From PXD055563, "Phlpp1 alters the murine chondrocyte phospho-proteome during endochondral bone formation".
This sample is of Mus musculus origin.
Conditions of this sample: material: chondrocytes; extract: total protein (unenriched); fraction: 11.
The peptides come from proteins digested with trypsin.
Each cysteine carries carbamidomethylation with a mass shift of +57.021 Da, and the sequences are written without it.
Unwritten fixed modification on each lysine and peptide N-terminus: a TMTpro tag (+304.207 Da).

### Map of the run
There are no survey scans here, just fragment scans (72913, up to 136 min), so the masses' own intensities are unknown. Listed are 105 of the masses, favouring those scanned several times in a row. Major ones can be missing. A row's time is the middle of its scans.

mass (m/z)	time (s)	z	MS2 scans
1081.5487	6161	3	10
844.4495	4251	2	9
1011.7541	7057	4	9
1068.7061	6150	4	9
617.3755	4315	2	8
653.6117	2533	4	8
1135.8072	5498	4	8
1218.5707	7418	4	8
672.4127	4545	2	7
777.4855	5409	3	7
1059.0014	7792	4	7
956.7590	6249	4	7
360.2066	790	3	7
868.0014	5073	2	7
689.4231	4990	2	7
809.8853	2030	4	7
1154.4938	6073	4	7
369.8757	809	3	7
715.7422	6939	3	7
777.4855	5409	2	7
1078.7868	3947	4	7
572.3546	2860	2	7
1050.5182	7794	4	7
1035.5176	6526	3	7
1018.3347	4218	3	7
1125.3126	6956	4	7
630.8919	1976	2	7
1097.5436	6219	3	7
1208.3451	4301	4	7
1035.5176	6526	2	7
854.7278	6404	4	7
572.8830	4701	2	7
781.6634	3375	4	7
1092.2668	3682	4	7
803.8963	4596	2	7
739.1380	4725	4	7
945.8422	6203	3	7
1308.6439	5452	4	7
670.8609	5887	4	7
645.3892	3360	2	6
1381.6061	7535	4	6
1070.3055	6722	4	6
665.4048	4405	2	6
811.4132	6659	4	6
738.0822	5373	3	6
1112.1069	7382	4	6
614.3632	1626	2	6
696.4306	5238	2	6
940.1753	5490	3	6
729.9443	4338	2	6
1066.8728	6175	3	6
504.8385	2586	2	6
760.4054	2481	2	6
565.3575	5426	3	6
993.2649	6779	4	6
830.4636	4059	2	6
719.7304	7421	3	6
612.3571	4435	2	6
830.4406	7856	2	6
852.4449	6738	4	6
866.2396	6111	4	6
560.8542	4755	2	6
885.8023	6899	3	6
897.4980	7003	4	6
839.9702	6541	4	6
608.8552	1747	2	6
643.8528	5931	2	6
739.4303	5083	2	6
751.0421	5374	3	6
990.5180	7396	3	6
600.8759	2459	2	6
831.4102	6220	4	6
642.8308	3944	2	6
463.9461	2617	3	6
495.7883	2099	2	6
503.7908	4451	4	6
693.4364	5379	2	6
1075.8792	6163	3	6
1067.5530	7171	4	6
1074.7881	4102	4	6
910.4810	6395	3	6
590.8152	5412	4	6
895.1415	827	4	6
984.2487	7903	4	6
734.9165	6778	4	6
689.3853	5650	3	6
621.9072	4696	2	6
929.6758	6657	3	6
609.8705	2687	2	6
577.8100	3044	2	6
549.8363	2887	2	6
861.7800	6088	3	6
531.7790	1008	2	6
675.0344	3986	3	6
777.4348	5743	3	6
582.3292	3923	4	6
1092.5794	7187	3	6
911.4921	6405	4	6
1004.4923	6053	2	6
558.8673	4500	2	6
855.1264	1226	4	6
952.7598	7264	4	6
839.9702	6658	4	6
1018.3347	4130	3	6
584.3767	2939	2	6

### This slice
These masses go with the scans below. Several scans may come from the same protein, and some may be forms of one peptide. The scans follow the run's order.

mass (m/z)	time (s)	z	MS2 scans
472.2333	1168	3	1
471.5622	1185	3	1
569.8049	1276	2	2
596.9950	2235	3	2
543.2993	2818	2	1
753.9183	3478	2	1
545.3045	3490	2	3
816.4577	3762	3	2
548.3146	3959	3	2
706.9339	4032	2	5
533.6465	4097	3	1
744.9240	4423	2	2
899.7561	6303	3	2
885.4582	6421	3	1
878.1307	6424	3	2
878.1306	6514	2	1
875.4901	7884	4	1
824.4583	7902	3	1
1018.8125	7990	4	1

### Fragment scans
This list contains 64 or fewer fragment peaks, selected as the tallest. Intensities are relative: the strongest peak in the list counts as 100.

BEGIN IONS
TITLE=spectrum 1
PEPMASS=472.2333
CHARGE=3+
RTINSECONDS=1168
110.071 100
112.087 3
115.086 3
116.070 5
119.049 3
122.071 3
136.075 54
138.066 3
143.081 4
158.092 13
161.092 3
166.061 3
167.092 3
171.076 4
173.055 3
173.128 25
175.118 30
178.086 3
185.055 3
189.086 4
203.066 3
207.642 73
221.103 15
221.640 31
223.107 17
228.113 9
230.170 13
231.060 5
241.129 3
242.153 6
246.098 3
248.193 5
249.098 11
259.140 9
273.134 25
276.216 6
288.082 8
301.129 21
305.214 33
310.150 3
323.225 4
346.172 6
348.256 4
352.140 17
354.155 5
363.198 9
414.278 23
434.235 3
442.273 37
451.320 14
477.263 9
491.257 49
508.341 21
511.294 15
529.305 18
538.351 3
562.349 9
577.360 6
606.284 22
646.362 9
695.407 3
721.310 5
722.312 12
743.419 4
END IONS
Peptide call: HSYDDGASTR picked at isotope +2
Confidence in the match: 0.99
Protein: Zinc finger CCCH domain-containing protein 14 (Zc3h14, Q8BJ05)
Peak labels: {"110.071": "imm. H", "112.087": "imm. R-NH3", "136.075": "imm. Y", "158.092": "y1-NH3+", "161.092": "internal ST-CO", "171.076": "internal ST-H2O", "173.055": "internal DG", "175.118": "y1+", "189.086": "internal ST", "203.066": "internal DD-CO", "221.640": "b1++", "231.060": "internal DD", "259.140": "y2-NH3+", "288.082": "internal DDG", "305.214": "whole tag", "346.172": "y3-NH3+", "363.198": "y3+", "414.278": "a1+", "434.235": "y4+", "442.273": "b1+", "491.257": "y5+", "511.294": "b2-H2O+", "529.305": "b2+", "606.284": "y6+", "721.310": "y7+", "722.312": "y7+ isotope"}

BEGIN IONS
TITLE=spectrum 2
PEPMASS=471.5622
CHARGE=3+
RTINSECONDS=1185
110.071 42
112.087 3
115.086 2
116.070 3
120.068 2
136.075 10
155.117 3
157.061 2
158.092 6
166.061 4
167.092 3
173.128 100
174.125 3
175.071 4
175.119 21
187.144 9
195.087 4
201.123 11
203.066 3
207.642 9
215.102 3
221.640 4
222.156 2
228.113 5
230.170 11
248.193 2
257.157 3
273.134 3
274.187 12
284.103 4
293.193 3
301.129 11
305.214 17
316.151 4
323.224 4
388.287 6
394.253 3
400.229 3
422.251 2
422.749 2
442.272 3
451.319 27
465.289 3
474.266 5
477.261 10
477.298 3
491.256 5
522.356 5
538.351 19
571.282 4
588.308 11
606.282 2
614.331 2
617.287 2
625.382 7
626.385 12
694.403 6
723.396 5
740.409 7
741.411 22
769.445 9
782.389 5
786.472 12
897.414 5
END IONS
Peptide call: HSYDDGASTR
Confidence in the match: 0.40
Protein: Zinc finger CCCH domain-containing protein 14 (Zc3h14, Q8BJ05), if the peptide is right
Peak labels: {"110.071": "imm. H", "112.087": "imm. R-NH3", "136.075": "imm. Y", "158.092": "y1-NH3+", "175.119": "y1+", "221.640": "b1++", "305.214": "whole tag", "442.272": "b1+", "491.256": "y5+", "606.282": "y6+"}

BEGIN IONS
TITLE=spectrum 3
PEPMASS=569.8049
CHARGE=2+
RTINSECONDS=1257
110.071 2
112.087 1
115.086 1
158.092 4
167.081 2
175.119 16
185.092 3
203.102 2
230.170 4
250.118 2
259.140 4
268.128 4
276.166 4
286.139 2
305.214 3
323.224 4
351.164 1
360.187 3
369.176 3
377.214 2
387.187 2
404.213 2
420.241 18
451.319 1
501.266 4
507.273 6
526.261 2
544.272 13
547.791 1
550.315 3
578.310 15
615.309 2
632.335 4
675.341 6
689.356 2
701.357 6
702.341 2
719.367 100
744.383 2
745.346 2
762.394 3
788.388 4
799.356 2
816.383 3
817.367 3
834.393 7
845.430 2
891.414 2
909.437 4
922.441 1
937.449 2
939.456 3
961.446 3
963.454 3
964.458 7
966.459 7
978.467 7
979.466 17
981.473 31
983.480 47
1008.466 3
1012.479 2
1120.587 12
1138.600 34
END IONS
Peptide call: N(deam)SAPSTTR
Confidence in the match: 0.99
Protein: Leukocyte cell-derived chemotaxin 1 (Cnmd, Q9Z1F6)
Peak labels: {"112.087": "imm. R-NH3", "158.092": "y1-NH3+", "167.081": "internal PS-H2O", "175.119": "y1+", "185.092": "internal PS", "203.102": "internal TT", "259.140": "y2-NH3+", "268.128": "internal PST-H2O", "276.166": "y2+", "286.139": "internal PST", "305.214": "whole tag", "360.187": "y7++", "377.214": "y3+", "387.187": "internal PSTT", "420.241": "b1+", "507.273": "b2+", "544.272": "y5-NH3+", "550.315": "a3+", "578.310": "b3+", "615.309": "y6-NH3+", "632.335": "y6+", "701.357": "y7-H2O+", "702.341": "y7-NH3+", "719.367": "y7+", "744.383": "b5-H2O+", "762.394": "b5+", "845.430": "b6-H2O+", "1138.600": "precursor+"}

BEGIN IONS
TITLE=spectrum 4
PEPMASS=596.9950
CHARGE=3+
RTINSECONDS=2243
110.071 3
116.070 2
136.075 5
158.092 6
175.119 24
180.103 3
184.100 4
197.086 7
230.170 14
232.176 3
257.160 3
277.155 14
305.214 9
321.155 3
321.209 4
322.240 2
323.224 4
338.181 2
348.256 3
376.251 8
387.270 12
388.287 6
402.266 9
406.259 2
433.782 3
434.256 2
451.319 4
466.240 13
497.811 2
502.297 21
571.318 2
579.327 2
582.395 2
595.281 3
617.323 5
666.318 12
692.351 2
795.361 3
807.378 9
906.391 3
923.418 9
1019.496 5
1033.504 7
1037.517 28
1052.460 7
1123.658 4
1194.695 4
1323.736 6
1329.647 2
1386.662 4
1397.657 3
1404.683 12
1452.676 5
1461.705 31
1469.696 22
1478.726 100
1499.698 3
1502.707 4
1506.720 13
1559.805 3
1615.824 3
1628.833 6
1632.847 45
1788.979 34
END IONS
Peptide call: KEQEAEQYR
Confidence in the match: 0.99
Protein: GA-binding protein subunit beta-2 (Gabpb2, P81069)
Peak labels: {"136.075": "imm. Y", "158.092": "y1-NH3+", "175.119": "y1+", "305.214": "whole tag", "321.155": "y2-NH3+", "338.181": "y2+", "433.782": "b2++", "466.240": "y3+", "497.811": "b3++", "595.281": "y4+", "666.318": "y5+", "795.361": "y6+", "906.391": "y7-NH3+", "923.418": "y7+", "1052.460": "y8+", "1123.658": "b4+", "1194.695": "b5+", "1323.736": "b6+", "1788.979": "precursor+"}

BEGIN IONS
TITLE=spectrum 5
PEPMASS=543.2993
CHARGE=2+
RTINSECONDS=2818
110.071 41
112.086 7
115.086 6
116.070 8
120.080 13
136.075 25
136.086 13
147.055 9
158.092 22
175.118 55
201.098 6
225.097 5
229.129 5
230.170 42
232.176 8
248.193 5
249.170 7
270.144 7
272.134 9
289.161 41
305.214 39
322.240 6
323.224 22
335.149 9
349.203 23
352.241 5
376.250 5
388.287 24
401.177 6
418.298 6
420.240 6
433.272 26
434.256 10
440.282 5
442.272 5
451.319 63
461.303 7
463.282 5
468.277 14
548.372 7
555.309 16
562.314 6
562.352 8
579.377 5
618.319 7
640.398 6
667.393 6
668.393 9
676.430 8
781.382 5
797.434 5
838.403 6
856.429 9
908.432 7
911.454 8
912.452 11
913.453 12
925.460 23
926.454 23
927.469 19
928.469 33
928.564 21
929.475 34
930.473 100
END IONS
Peptide call: YSLEGGR
Confidence in the match: 0.90
Protein: Ankyrin-2 (Ank2, Q8C8R3)
Peak labels: {"112.086": "imm. R-NH3", "136.075": "imm. Y", "158.092": "y1-NH3+", "175.118": "y1+", "272.134": "y3-NH3+", "289.161": "y3+", "305.214": "whole tag", "401.177": "y4-NH3+", "440.282": "a1+", "468.277": "b1+", "555.309": "b2+", "618.319": "y6+", "640.398": "a3+", "668.393": "b3+", "797.434": "b4+"}

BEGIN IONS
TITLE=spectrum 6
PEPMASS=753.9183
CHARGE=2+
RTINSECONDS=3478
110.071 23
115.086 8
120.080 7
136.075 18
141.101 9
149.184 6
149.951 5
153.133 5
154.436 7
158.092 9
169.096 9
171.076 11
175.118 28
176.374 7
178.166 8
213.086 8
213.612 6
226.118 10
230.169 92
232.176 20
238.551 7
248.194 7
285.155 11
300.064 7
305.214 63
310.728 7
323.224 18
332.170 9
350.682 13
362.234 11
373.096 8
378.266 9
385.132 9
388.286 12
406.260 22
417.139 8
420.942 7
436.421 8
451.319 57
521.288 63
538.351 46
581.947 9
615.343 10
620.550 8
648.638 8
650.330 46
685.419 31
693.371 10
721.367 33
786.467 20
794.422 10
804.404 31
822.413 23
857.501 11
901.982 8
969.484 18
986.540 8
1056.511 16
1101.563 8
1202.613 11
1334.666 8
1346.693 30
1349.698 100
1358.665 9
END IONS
Peptide call: TDEATFSK
Confidence in the match: 0.99
Protein: Acylglycerol kinase, mitochondrial (Agk, Q9ESW4)
Peak labels: {"120.080": "imm. F", "305.214": "whole tag", "378.266": "a1+", "406.260": "b1+", "451.319": "y1+", "521.288": "b2+", "538.351": "y2+", "650.330": "b3+", "685.419": "y3+", "693.371": "a4+", "721.367": "b4+", "786.467": "y4+", "794.422": "a5+", "804.404": "b5-H2O+", "822.413": "b5+", "857.501": "y5+", "969.484": "b6+", "986.540": "y6+", "1056.511": "b7+", "1101.563": "y7+"}

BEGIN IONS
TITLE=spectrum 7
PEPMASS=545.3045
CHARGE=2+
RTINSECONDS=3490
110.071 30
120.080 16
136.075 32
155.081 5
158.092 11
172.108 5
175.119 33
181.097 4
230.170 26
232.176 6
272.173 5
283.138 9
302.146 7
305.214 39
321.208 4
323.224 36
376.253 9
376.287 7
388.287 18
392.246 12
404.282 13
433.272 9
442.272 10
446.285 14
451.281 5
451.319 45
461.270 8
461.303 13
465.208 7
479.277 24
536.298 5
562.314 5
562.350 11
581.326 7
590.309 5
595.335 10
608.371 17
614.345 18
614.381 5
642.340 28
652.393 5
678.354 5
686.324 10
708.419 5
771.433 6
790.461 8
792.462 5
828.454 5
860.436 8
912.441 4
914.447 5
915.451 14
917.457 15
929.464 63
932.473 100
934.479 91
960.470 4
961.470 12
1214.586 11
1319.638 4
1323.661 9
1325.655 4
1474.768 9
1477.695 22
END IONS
Peptide call: VGFYGSR
Confidence in the match: 0.98
Protein: Dedicator of cytokinesis protein 8 (Dock8, Q8C147)
Peak labels: {"120.080": "imm. F", "136.075": "imm. Y", "158.092": "y1-NH3+", "175.119": "y1+", "302.146": "y3-NH3+", "305.214": "whole tag", "376.287": "a1+", "404.282": "b1+", "461.303": "b2+", "465.208": "y4-NH3+", "536.298": "precursor-H2O++", "608.371": "b3+", "686.324": "y6+", "771.433": "b4+", "828.454": "b5+"}

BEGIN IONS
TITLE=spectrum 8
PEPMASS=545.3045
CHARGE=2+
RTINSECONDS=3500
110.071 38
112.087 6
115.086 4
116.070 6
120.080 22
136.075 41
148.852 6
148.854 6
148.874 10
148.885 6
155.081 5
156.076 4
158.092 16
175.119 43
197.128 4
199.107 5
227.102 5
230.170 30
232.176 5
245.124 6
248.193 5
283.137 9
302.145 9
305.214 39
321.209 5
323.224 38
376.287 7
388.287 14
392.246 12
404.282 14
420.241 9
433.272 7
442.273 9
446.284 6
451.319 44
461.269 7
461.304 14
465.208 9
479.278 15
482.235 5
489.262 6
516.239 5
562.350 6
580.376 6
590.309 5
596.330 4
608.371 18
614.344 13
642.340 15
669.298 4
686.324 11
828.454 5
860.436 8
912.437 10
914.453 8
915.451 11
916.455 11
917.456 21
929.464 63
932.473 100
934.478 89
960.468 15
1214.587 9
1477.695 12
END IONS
The same precursor as scan 7 and at about the same time. The peaks in common include scan 7's b1+, b2+, b3+, b5+, y1+ and y6+.
Peptide call: VGFYGSR
Confidence in the match: 0.99
Protein: Dedicator of cytokinesis protein 8 (Dock8, Q8C147)
Peak labels: {"112.087": "imm. R-NH3", "120.080": "imm. F", "136.075": "imm. Y", "158.092": "y1-NH3+", "175.119": "y1+", "245.124": "y2-NH3+", "302.145": "y3-NH3+", "305.214": "whole tag", "376.287": "a1+", "404.282": "b1+", "461.304": "b2+", "465.208": "y4-NH3+", "482.235": "y4+", "580.376": "a3+", "608.371": "b3+", "669.298": "y6-NH3+", "686.324": "y6+", "828.454": "b5+"}

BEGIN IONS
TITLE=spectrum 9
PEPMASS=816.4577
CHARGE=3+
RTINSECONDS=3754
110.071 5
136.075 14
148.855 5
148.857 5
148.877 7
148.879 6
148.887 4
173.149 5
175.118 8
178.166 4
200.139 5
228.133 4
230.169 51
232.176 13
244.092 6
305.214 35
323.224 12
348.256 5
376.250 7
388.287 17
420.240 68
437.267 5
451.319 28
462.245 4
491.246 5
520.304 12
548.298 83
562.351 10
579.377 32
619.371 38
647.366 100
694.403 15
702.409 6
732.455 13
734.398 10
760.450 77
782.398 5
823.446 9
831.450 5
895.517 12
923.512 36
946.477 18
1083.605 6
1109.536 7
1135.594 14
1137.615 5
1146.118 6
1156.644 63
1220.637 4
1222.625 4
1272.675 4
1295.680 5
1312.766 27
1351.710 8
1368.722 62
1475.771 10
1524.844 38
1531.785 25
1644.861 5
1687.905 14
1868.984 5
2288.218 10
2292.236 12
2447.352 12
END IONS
Peptide call: DQVIYPDGKEDQK
Confidence in the match: 0.99
Protein: ATP-binding cassette sub-family D member 3 (Abcd3, P55096)
Peak labels: {"136.075": "imm. Y", "200.139": "internal QV-CO", "228.133": "internal QV", "244.092": "internal DQ", "305.214": "whole tag", "420.240": "b1+", "451.319": "y1+", "520.304": "a2+", "548.298": "b2+", "562.351": "y2-NH3+", "579.377": "y2+", "619.371": "a3+", "647.366": "b3+", "694.403": "y3+", "702.409": "internal PDGK", "732.455": "a4+", "734.398": "internal DGKE", "760.450": "b4+", "823.446": "y4+", "831.450": "internal PDGKE", "895.517": "a5+", "923.512": "b5+", "946.477": "internal PDGKED", "1135.594": "b7+", "1312.766": "y6+", "1524.844": "y8+", "1687.905": "y9+", "1868.984": "b11+", "2447.352": "precursor+"}

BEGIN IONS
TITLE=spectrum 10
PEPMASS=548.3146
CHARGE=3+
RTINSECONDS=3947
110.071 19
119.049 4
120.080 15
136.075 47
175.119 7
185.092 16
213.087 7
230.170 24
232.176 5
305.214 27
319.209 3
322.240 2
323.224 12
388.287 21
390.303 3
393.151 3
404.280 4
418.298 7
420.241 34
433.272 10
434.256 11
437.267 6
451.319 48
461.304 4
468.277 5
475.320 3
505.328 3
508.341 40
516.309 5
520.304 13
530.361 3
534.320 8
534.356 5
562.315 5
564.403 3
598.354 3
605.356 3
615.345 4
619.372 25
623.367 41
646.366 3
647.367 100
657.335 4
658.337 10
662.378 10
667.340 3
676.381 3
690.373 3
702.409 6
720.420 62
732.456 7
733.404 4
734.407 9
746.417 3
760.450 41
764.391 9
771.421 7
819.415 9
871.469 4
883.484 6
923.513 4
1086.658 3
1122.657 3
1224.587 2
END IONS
Relative to scan 9, this peptide measures about 804.43 Da lighter. Recurring here: scan 9's b1+, b3+, b4+, b5+ and y1+. Moved by the same mass: that scan's y6+ to 508.341 (y2+ here), y8+ to 720.420 (y4+ here), y9+ to 883.484 (y5+ here).
Peptide call: DQVIYPDGK
Confidence in the match: 0.99
Protein: ATP-binding cassette sub-family D member 3 (Abcd3, P55096)
Peak labels: {"136.075": "imm. Y", "185.092": "internal PD-CO", "213.087": "internal PD", "305.214": "whole tag", "420.241": "b1+", "451.319": "y1+", "508.341": "y2+", "520.304": "a2+", "605.356": "y3-H2O+", "619.372": "a3+", "623.367": "y3+", "647.367": "b3+", "702.409": "y4-H2O+", "720.420": "y4+", "732.456": "a4+", "760.450": "b4+", "883.484": "y5+", "923.513": "b5+"}

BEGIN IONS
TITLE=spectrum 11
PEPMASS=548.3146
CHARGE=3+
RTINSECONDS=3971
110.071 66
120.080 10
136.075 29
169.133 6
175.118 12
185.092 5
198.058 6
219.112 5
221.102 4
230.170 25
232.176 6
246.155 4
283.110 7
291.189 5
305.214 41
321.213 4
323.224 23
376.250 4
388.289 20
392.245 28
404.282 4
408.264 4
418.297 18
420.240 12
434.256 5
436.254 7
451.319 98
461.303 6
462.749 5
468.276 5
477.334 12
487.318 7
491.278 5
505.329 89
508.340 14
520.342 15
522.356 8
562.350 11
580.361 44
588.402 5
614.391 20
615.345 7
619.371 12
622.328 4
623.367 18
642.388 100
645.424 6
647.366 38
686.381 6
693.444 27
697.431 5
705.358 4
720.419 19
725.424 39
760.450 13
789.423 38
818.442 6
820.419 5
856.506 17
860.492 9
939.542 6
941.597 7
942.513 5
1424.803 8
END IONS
Same precursor as scan 10 and at about the same time. Shared peaks include that scan's b1+, b3+, b4+, y1+, y2+, y3+ and y4+.
Peptide call: DQVIYPDGK
Confidence in the match: 0.99
Protein: ATP-binding cassette sub-family D member 3 (Abcd3, P55096)
Peak labels: {"136.075": "imm. Y", "305.214": "whole tag", "392.245": "a1+", "420.240": "b1+", "451.319": "y1+", "508.340": "y2+", "619.371": "a3+", "623.367": "y3+", "647.366": "b3+", "720.419": "y4+", "760.450": "b4+"}

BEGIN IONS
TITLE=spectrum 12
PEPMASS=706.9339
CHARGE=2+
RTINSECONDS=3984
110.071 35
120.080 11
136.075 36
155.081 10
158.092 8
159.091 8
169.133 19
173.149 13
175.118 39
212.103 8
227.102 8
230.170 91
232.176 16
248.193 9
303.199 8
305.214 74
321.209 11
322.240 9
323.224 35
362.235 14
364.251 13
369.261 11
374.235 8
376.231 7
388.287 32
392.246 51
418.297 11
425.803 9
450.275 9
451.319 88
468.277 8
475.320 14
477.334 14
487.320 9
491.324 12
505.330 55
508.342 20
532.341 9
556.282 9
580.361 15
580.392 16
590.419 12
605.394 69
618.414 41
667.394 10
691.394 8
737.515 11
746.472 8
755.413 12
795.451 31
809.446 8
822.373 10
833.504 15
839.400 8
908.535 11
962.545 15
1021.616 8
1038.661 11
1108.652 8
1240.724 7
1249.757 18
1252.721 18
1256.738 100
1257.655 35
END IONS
Peptide call: SLLSQEK
Confidence in the match: 0.50
Lower-ranked matches: SLLQSEK - 0.10
Peak labels, assuming the first: {"305.214": "whole tag", "364.251": "a1+", "392.246": "b1+", "451.319": "y1+", "477.334": "a2+", "487.320": "b2-H2O+", "505.330": "b2+", "580.361": "y2+", "590.419": "a3+", "618.414": "b3+", "691.394": "y3-NH3+", "795.451": "y4+", "833.504": "b5+", "908.535": "y5+", "962.545": "b6+", "1021.616": "y6+"}

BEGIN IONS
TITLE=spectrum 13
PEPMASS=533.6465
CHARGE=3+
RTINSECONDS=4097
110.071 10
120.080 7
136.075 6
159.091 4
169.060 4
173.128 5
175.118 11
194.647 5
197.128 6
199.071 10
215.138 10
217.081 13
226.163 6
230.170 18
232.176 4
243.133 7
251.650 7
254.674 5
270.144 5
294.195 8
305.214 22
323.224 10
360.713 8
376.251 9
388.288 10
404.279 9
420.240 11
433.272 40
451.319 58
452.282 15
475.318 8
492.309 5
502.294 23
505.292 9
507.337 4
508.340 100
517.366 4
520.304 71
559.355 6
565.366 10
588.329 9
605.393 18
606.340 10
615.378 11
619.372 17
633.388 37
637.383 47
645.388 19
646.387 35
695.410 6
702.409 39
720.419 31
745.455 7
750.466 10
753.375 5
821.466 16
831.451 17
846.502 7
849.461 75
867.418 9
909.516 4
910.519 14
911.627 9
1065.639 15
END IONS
Peptide call: QSISELEGK
Confidence in the match: 0.99
Protein: Leukocyte cell-derived chemotaxin 1 (Cnmd, Q9Z1F6)
Peak labels: {"199.071": "internal SE-H2O", "215.138": "internal EL-CO", "217.081": "internal SE", "226.163": "y1++", "243.133": "internal EL", "254.674": "y2++", "305.214": "whole tag", "433.272": "b1+", "451.319": "y1+", "492.309": "a2+", "502.294": "b2-H2O+", "508.340": "y2+", "520.304": "b2+", "605.393": "a3+", "615.378": "b3-H2O+", "619.372": "y3-H2O+", "633.388": "b3+", "637.383": "y3+", "702.409": "b4-H2O+", "720.419": "b4+", "750.466": "y4+", "821.466": "a5+", "831.451": "b5-H2O+", "849.461": "b5+"}

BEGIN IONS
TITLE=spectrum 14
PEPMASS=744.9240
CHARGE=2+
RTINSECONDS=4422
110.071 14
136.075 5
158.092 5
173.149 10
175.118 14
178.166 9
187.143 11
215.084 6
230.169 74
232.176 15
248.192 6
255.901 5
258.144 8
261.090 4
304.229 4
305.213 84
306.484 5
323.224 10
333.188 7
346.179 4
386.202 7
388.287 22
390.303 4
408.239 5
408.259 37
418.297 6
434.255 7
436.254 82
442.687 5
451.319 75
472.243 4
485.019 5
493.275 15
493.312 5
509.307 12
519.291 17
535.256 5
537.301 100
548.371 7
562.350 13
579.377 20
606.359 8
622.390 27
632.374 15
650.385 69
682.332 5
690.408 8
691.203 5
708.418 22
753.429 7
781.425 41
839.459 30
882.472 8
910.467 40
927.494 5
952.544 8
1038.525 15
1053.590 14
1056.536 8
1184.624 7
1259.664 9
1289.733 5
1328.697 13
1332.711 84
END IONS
Peptide call: MTIMEQK
Confidence in the match: 0.99
Protein: ATP-binding cassette sub-family D member 3 (Abcd3, P55096)
Peak labels: {"261.090": "internal ME", "305.213": "whole tag", "346.179": "internal TIM", "408.259": "a1+", "436.254": "b1+", "451.319": "y1+", "509.307": "a2+", "519.291": "b2-H2O+", "537.301": "b2+", "562.350": "y2-NH3+", "579.377": "y2+", "622.390": "a3+", "632.374": "b3-H2O+", "650.385": "b3+", "690.408": "y3-H2O+", "708.418": "y3+", "753.429": "a4+", "781.425": "b4+", "839.459": "y4+", "882.472": "a5+", "910.467": "b5+", "952.544": "y5+", "1038.525": "b6+", "1053.590": "y6+"}

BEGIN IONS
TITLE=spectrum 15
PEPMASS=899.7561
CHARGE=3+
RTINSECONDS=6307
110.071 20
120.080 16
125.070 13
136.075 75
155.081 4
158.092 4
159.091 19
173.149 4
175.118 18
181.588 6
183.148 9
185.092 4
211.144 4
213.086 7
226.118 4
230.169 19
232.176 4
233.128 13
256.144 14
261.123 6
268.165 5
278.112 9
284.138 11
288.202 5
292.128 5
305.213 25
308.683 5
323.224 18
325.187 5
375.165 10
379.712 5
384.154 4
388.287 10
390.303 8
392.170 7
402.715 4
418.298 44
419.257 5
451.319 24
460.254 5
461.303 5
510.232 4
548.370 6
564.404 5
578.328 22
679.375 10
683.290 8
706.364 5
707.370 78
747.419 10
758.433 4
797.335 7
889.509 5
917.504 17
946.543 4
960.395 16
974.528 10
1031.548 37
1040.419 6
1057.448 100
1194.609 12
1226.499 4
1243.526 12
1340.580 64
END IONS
Peptide call: ICEPLGGYYPWPYNYQGCR
Confidence in the match: 0.99
Protein: Leukocyte cell-derived chemotaxin 1 (Cnmd, Q9Z1F6)
Peak labels: {"136.075": "imm. Y", "158.092": "y1-NH3+", "159.091": "imm. W", "175.118": "y1+", "183.148": "internal PL-CO", "211.144": "internal PL", "233.128": "internal YP-CO", "256.144": "internal PW-CO", "261.123": "internal YP", "268.165": "internal PLG", "278.112": "internal YN", "284.138": "internal PW", "292.128": "internal YQ", "305.213": "whole tag", "325.187": "internal PLGG", "375.165": "internal PYN", "384.154": "internal GYY", "390.303": "a1+", "392.170": "y3+", "418.298": "b1+", "578.328": "b2+", "679.375": "a3+", "683.290": "y5+", "707.370": "b3+", "797.335": "y6+", "889.509": "a5+", "917.504": "b5+", "960.395": "y7+", "974.528": "b6+", "1031.548": "b7+", "1040.419": "y8-NH3+", "1057.448": "y8+", "1194.609": "b8+", "1226.499": "y9-NH3+", "1243.526": "y9+", "1340.580": "y10+"}

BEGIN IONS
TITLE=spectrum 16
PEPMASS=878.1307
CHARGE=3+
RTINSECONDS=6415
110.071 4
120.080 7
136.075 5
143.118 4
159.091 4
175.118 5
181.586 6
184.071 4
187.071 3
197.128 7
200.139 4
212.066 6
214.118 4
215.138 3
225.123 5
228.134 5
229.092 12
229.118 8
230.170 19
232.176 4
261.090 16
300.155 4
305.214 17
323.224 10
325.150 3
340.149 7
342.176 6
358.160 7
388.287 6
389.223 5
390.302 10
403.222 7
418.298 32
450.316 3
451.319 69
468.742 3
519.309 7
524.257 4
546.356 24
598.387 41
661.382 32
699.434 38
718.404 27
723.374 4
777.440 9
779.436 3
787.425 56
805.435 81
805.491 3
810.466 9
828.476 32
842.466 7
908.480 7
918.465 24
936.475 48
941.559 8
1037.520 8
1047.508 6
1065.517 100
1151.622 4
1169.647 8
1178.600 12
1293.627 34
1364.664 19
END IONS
Peptide call: LQDGSMEIDAVNNLETFK
Confidence in the match: 0.99
Protein: Leukocyte cell-derived chemotaxin 1 (Cnmd, Q9Z1F6)
Peak labels: {"120.080": "imm. F", "187.071": "internal DA", "200.139": "internal NL-CO", "214.118": "internal VN", "228.134": "internal NL", "229.092": "internal NN", "229.118": "internal ID", "261.090": "internal ME", "300.155": "internal IDA", "305.214": "whole tag", "340.149": "internal EID-H2O", "342.176": "internal NNL", "358.160": "internal EID", "390.302": "a1+", "418.298": "b1+", "451.319": "y1+", "546.356": "b2+", "598.387": "y2+", "661.382": "b3+", "699.434": "y3+", "718.404": "b4+", "777.440": "a5+", "787.425": "b5-H2O+", "805.435": "b5+", "810.466": "y4-H2O+", "828.476": "y4+", "908.480": "a6+", "918.465": "b6-H2O+", "936.475": "b6+", "941.559": "y5+", "1037.520": "a7+", "1047.508": "b7-H2O+", "1065.517": "b7+", "1169.647": "y7+", "1178.600": "b8+", "1293.627": "b9+", "1364.664": "b10+"}

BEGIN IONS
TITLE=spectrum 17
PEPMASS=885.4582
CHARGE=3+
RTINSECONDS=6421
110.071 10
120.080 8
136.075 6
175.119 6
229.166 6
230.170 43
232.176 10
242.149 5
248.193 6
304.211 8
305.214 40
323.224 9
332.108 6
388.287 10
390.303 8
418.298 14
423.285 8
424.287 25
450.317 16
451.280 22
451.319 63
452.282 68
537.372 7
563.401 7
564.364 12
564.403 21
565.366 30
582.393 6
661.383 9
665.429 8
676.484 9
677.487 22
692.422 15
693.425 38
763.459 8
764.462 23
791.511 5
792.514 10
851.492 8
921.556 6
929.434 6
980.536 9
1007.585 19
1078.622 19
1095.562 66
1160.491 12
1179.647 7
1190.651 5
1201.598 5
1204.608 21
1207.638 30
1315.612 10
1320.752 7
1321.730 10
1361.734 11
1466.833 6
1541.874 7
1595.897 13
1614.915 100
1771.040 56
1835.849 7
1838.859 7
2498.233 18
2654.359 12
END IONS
Peptide call: LQDGSMEIDAVNNLETFK plus a sodium ion in place of a proton (+21.982 Da), site not determined
Confidence in the match: 0.25
Protein: Leukocyte cell-derived chemotaxin 1 (Cnmd, Q9Z1F6), if the peptide is right
Peak labels: {"120.080": "imm. F", "305.214": "whole tag", "390.303": "a1+", "418.298": "b1+", "451.319": "y1+", "661.383": "b3+", "1315.612": "b9+", "1321.730": "y9-H2O+", "2654.359": "precursor+"}

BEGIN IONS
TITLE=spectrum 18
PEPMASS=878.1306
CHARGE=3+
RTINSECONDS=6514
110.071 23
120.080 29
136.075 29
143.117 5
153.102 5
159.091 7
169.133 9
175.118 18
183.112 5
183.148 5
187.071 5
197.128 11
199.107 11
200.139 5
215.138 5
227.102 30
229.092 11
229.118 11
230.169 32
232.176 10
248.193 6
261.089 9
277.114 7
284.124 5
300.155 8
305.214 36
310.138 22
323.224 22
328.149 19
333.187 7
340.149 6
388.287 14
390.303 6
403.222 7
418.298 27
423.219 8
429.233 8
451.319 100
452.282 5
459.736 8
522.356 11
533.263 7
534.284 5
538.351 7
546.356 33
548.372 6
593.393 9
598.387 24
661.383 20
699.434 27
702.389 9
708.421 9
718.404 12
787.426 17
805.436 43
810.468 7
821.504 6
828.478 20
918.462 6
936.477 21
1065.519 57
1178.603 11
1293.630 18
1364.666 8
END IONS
The same precursor as scan 16, but 2 min later. Recurring here: that scan's b7+, b8+, b9+, b10+, y1+, y2+, y3+ and y4+.
Peptide call: LQDGSMEIDAVNNLETFK
Confidence in the match: 0.99
Protein: Leukocyte cell-derived chemotaxin 1 (Cnmd, Q9Z1F6)
Peak labels: {"120.080": "imm. F", "187.071": "internal DA", "229.092": "internal NN", "229.118": "internal ID", "261.089": "internal ME", "300.155": "internal IDA", "305.214": "whole tag", "390.303": "a1+", "418.298": "b1+", "451.319": "y1+", "546.356": "b2+", "598.387": "y2+", "661.383": "b3+", "699.434": "y3+", "718.404": "b4+", "787.426": "b5-H2O+", "805.436": "b5+", "810.468": "y4-H2O+", "828.478": "y4+", "918.462": "b6-H2O+", "936.477": "b6+", "1065.519": "b7+", "1178.603": "b8+", "1293.630": "b9+", "1364.666": "b10+"}

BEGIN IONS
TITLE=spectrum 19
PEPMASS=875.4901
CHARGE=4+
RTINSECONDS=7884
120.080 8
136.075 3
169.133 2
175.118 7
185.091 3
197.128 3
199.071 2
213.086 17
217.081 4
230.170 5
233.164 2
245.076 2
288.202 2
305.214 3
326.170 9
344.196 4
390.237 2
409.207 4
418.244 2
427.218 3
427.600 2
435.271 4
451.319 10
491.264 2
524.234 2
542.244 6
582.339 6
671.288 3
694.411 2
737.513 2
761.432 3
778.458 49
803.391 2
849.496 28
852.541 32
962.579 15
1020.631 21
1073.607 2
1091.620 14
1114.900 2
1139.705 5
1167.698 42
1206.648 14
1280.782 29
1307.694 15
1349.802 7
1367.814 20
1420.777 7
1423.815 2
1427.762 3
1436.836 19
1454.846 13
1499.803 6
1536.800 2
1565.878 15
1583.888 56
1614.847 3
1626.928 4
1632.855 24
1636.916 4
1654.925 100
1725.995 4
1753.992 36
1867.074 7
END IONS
Peptide call: KDPAFLSSEAVLPDLTDELAPVFFLR
Confidence in the match: 0.99
Protein: DnaJ homolog subfamily C member 16 (Dnajc16, Q80TN4)
Peak labels: {"120.080": "imm. F", "169.133": "internal PV-CO", "175.118": "y1+", "185.091": "internal DP-CO", "197.128": "internal PV", "199.071": "internal SE-H2O", "213.086": "internal DP", "217.081": "internal SE", "245.076": "internal DE", "288.202": "y2+", "305.214": "whole tag", "326.170": "internal LPD", "344.196": "internal PVF", "418.244": "y3-NH3+", "427.218": "internal PDLT", "435.271": "y3+", "491.264": "internal PVFF", "542.244": "internal PDLTD", "582.339": "y4+", "671.288": "internal PDLTDE", "737.513": "b1+", "761.432": "y6-NH3+", "778.458": "y6+", "849.496": "y7+", "852.541": "b2+", "962.579": "y8+", "1020.631": "b4+", "1073.607": "y9-H2O+", "1091.620": "y9+", "1139.705": "a5+", "1167.698": "b5+", "1206.648": "y10+", "1280.782": "b6+", "1307.694": "y11+", "1349.802": "b7-H2O+", "1367.814": "b7+", "1420.777": "y12+", "1436.836": "b8-H2O+", "1454.846": "b8+", "1565.878": "b9-H2O+", "1583.888": "b9+", "1614.847": "y14-H2O+", "1626.928": "a10+", "1632.855": "y14+", "1636.916": "b10-H2O+", "1654.925": "b10+", "1725.995": "a11+", "1753.992": "b11+", "1867.074": "b12+"}

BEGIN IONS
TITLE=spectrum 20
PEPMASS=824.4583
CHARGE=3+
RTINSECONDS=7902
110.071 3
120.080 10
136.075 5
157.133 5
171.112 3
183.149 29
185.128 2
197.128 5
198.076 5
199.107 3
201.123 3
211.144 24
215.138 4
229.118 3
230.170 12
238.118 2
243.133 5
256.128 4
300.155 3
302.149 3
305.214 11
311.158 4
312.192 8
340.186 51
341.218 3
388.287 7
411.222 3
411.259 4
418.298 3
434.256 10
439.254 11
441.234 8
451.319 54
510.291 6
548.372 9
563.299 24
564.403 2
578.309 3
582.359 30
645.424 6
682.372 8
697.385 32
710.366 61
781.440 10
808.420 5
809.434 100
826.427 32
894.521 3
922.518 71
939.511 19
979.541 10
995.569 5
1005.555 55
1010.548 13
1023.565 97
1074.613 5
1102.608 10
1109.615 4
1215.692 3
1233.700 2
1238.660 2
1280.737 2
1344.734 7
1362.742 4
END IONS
Peptide call: EEFVLTPIEVAIEDMK
Confidence in the match: 0.99
Protein: Dedicator of cytokinesis protein 8 (Dock8, Q8C147)
Peak labels: {"120.080": "imm. F", "157.133": "internal AI-CO", "171.112": "internal VA", "183.149": "internal PI-CO", "185.128": "internal AI", "197.128": "internal LT-H2O", "199.107": "internal TP", "201.123": "internal EV-CO", "211.144": "internal PI", "215.138": "internal LT", "229.118": "internal EV", "243.133": "internal IE", "300.155": "internal EVA", "305.214": "whole tag", "312.192": "internal LTP", "340.186": "internal PIE", "411.259": "internal VLTP", "434.256": "b1+", "439.254": "internal PIEV", "441.234": "internal TPIE", "451.319": "y1+", "510.291": "internal PIEVA", "563.299": "b2+", "582.359": "y2+", "682.372": "a3+", "697.385": "y3+", "710.366": "b3+", "781.440": "a4+", "808.420": "y4-H2O+", "809.434": "b4+", "826.427": "y4+", "894.521": "a5+", "922.518": "b5+", "939.511": "y5+", "995.569": "a6+", "1005.555": "b6-H2O+", "1010.548": "y6+", "1023.565": "b6+", "1102.608": "b7-H2O+", "1109.615": "y7+", "1215.692": "b8-H2O+", "1233.700": "b8+", "1238.660": "y8+", "1344.734": "b9-H2O+", "1362.742": "b9+"}

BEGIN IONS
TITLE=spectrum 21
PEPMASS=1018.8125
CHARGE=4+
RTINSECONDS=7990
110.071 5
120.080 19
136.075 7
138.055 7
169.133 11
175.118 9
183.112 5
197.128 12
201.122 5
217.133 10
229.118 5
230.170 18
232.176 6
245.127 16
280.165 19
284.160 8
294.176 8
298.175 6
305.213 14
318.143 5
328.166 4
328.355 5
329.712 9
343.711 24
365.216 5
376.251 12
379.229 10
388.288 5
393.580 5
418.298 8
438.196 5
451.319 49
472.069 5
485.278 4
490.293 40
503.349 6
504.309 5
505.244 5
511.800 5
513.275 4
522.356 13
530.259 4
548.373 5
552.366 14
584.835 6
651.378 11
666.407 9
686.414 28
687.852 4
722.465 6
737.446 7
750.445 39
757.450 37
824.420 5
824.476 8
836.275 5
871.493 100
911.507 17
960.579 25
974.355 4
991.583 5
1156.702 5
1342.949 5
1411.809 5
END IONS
Peptide call: ANPVANPVTVTAPFIFTSGEVINLASFVSSANTK
Confidence in the match: 0.90
Protein: GA-binding protein subunit beta-2 (Gabpb2, P81069)
Peak labels: {"120.080": "imm. F", "169.133": "internal PV-CO", "183.112": "internal VT-H2O", "197.128": "internal PV", "201.122": "internal VT", "217.133": "internal PF-CO", "229.118": "internal EV", "245.127": "internal PF", "280.165": "internal PVT-H2O", "298.175": "internal PVT", "305.213": "whole tag", "376.251": "b1+", "451.319": "y1+", "490.293": "b2+", "552.366": "y2+", "666.407": "y3+", "686.414": "b4+", "737.446": "y4+", "757.450": "b5+", "824.476": "y5+", "871.493": "b6+", "911.507": "y6+"}

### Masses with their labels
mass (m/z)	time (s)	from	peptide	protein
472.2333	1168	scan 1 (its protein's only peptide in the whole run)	HSYDDGASTR picked at isotope +2	Zc3h14 (rests on one peptide)
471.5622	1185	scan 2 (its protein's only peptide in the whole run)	HSYDDGASTR (only a guess)	Zc3h14, if the peptide is right (rests on one peptide)
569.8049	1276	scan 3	N(deam)SAPSTTR	Cnmd
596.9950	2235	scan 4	KEQEAEQYR	Gabpb2
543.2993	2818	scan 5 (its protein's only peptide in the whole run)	YSLEGGR	Ank2 (rests on one peptide)
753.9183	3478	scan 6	TDEATFSK	Agk
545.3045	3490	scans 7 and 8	VGFYGSR	Dock8
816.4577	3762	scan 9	DQVIYPDGKEDQK	Abcd3
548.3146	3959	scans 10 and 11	DQVIYPDGK	Abcd3
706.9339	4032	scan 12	SLLSQEK (only a guess)	-
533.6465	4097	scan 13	QSISELEGK	Cnmd
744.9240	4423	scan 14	MTIMEQK	Abcd3
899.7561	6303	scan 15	ICEPLGGYYPWPYNYQGCR	Cnmd
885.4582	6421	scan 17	LQDGSMEIDAVNNLETFK + a sodium ion in place of a proton (+21.982 Da) (site open) (only a guess)	Cnmd, if the peptide is right
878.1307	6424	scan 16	LQDGSMEIDAVNNLETFK	Cnmd
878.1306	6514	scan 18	LQDGSMEIDAVNNLETFK	Cnmd
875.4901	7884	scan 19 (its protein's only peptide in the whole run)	KDPAFLSSEAVLPDLTDELAPVFFLR	Dnajc16 (rests on one peptide)
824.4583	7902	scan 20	EEFVLTPIEVAIEDMK	Dock8
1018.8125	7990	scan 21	ANPVANPVTVTAPFIFTSGEVINLASFVSSANTK	Gabpb2

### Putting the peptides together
- Scans 3, 13, 15, 16 and 18: 4 peptides of Leukocyte cell-derived chemotaxin 1 (Cnmd, Q9Z1F6). These scans cover residues 86-103, 151-159, 219-226 and 296-314 of its 334 residues. Scan 17 may belong here too.
- Scans 4 and 21: 2 peptides of GA-binding protein subunit beta-2 (Gabpb2, P81069). These scans cover residues 171-204 and 342-350 of its 414 residues.
- Scans 7, 8 and 20: 2 peptides of Dedicator of cytokinesis protein 8 (Dock8, Q8C147). These scans cover residues 1798-1804 and 1939-1954 of its 2100 residues.
- Scans 9, 10, 11 and 14: 3 peptides of ATP-binding cassette sub-family D member 3 (Abcd3, P55096). These scans cover residues 254-260 and 521-533 of its 659 residues.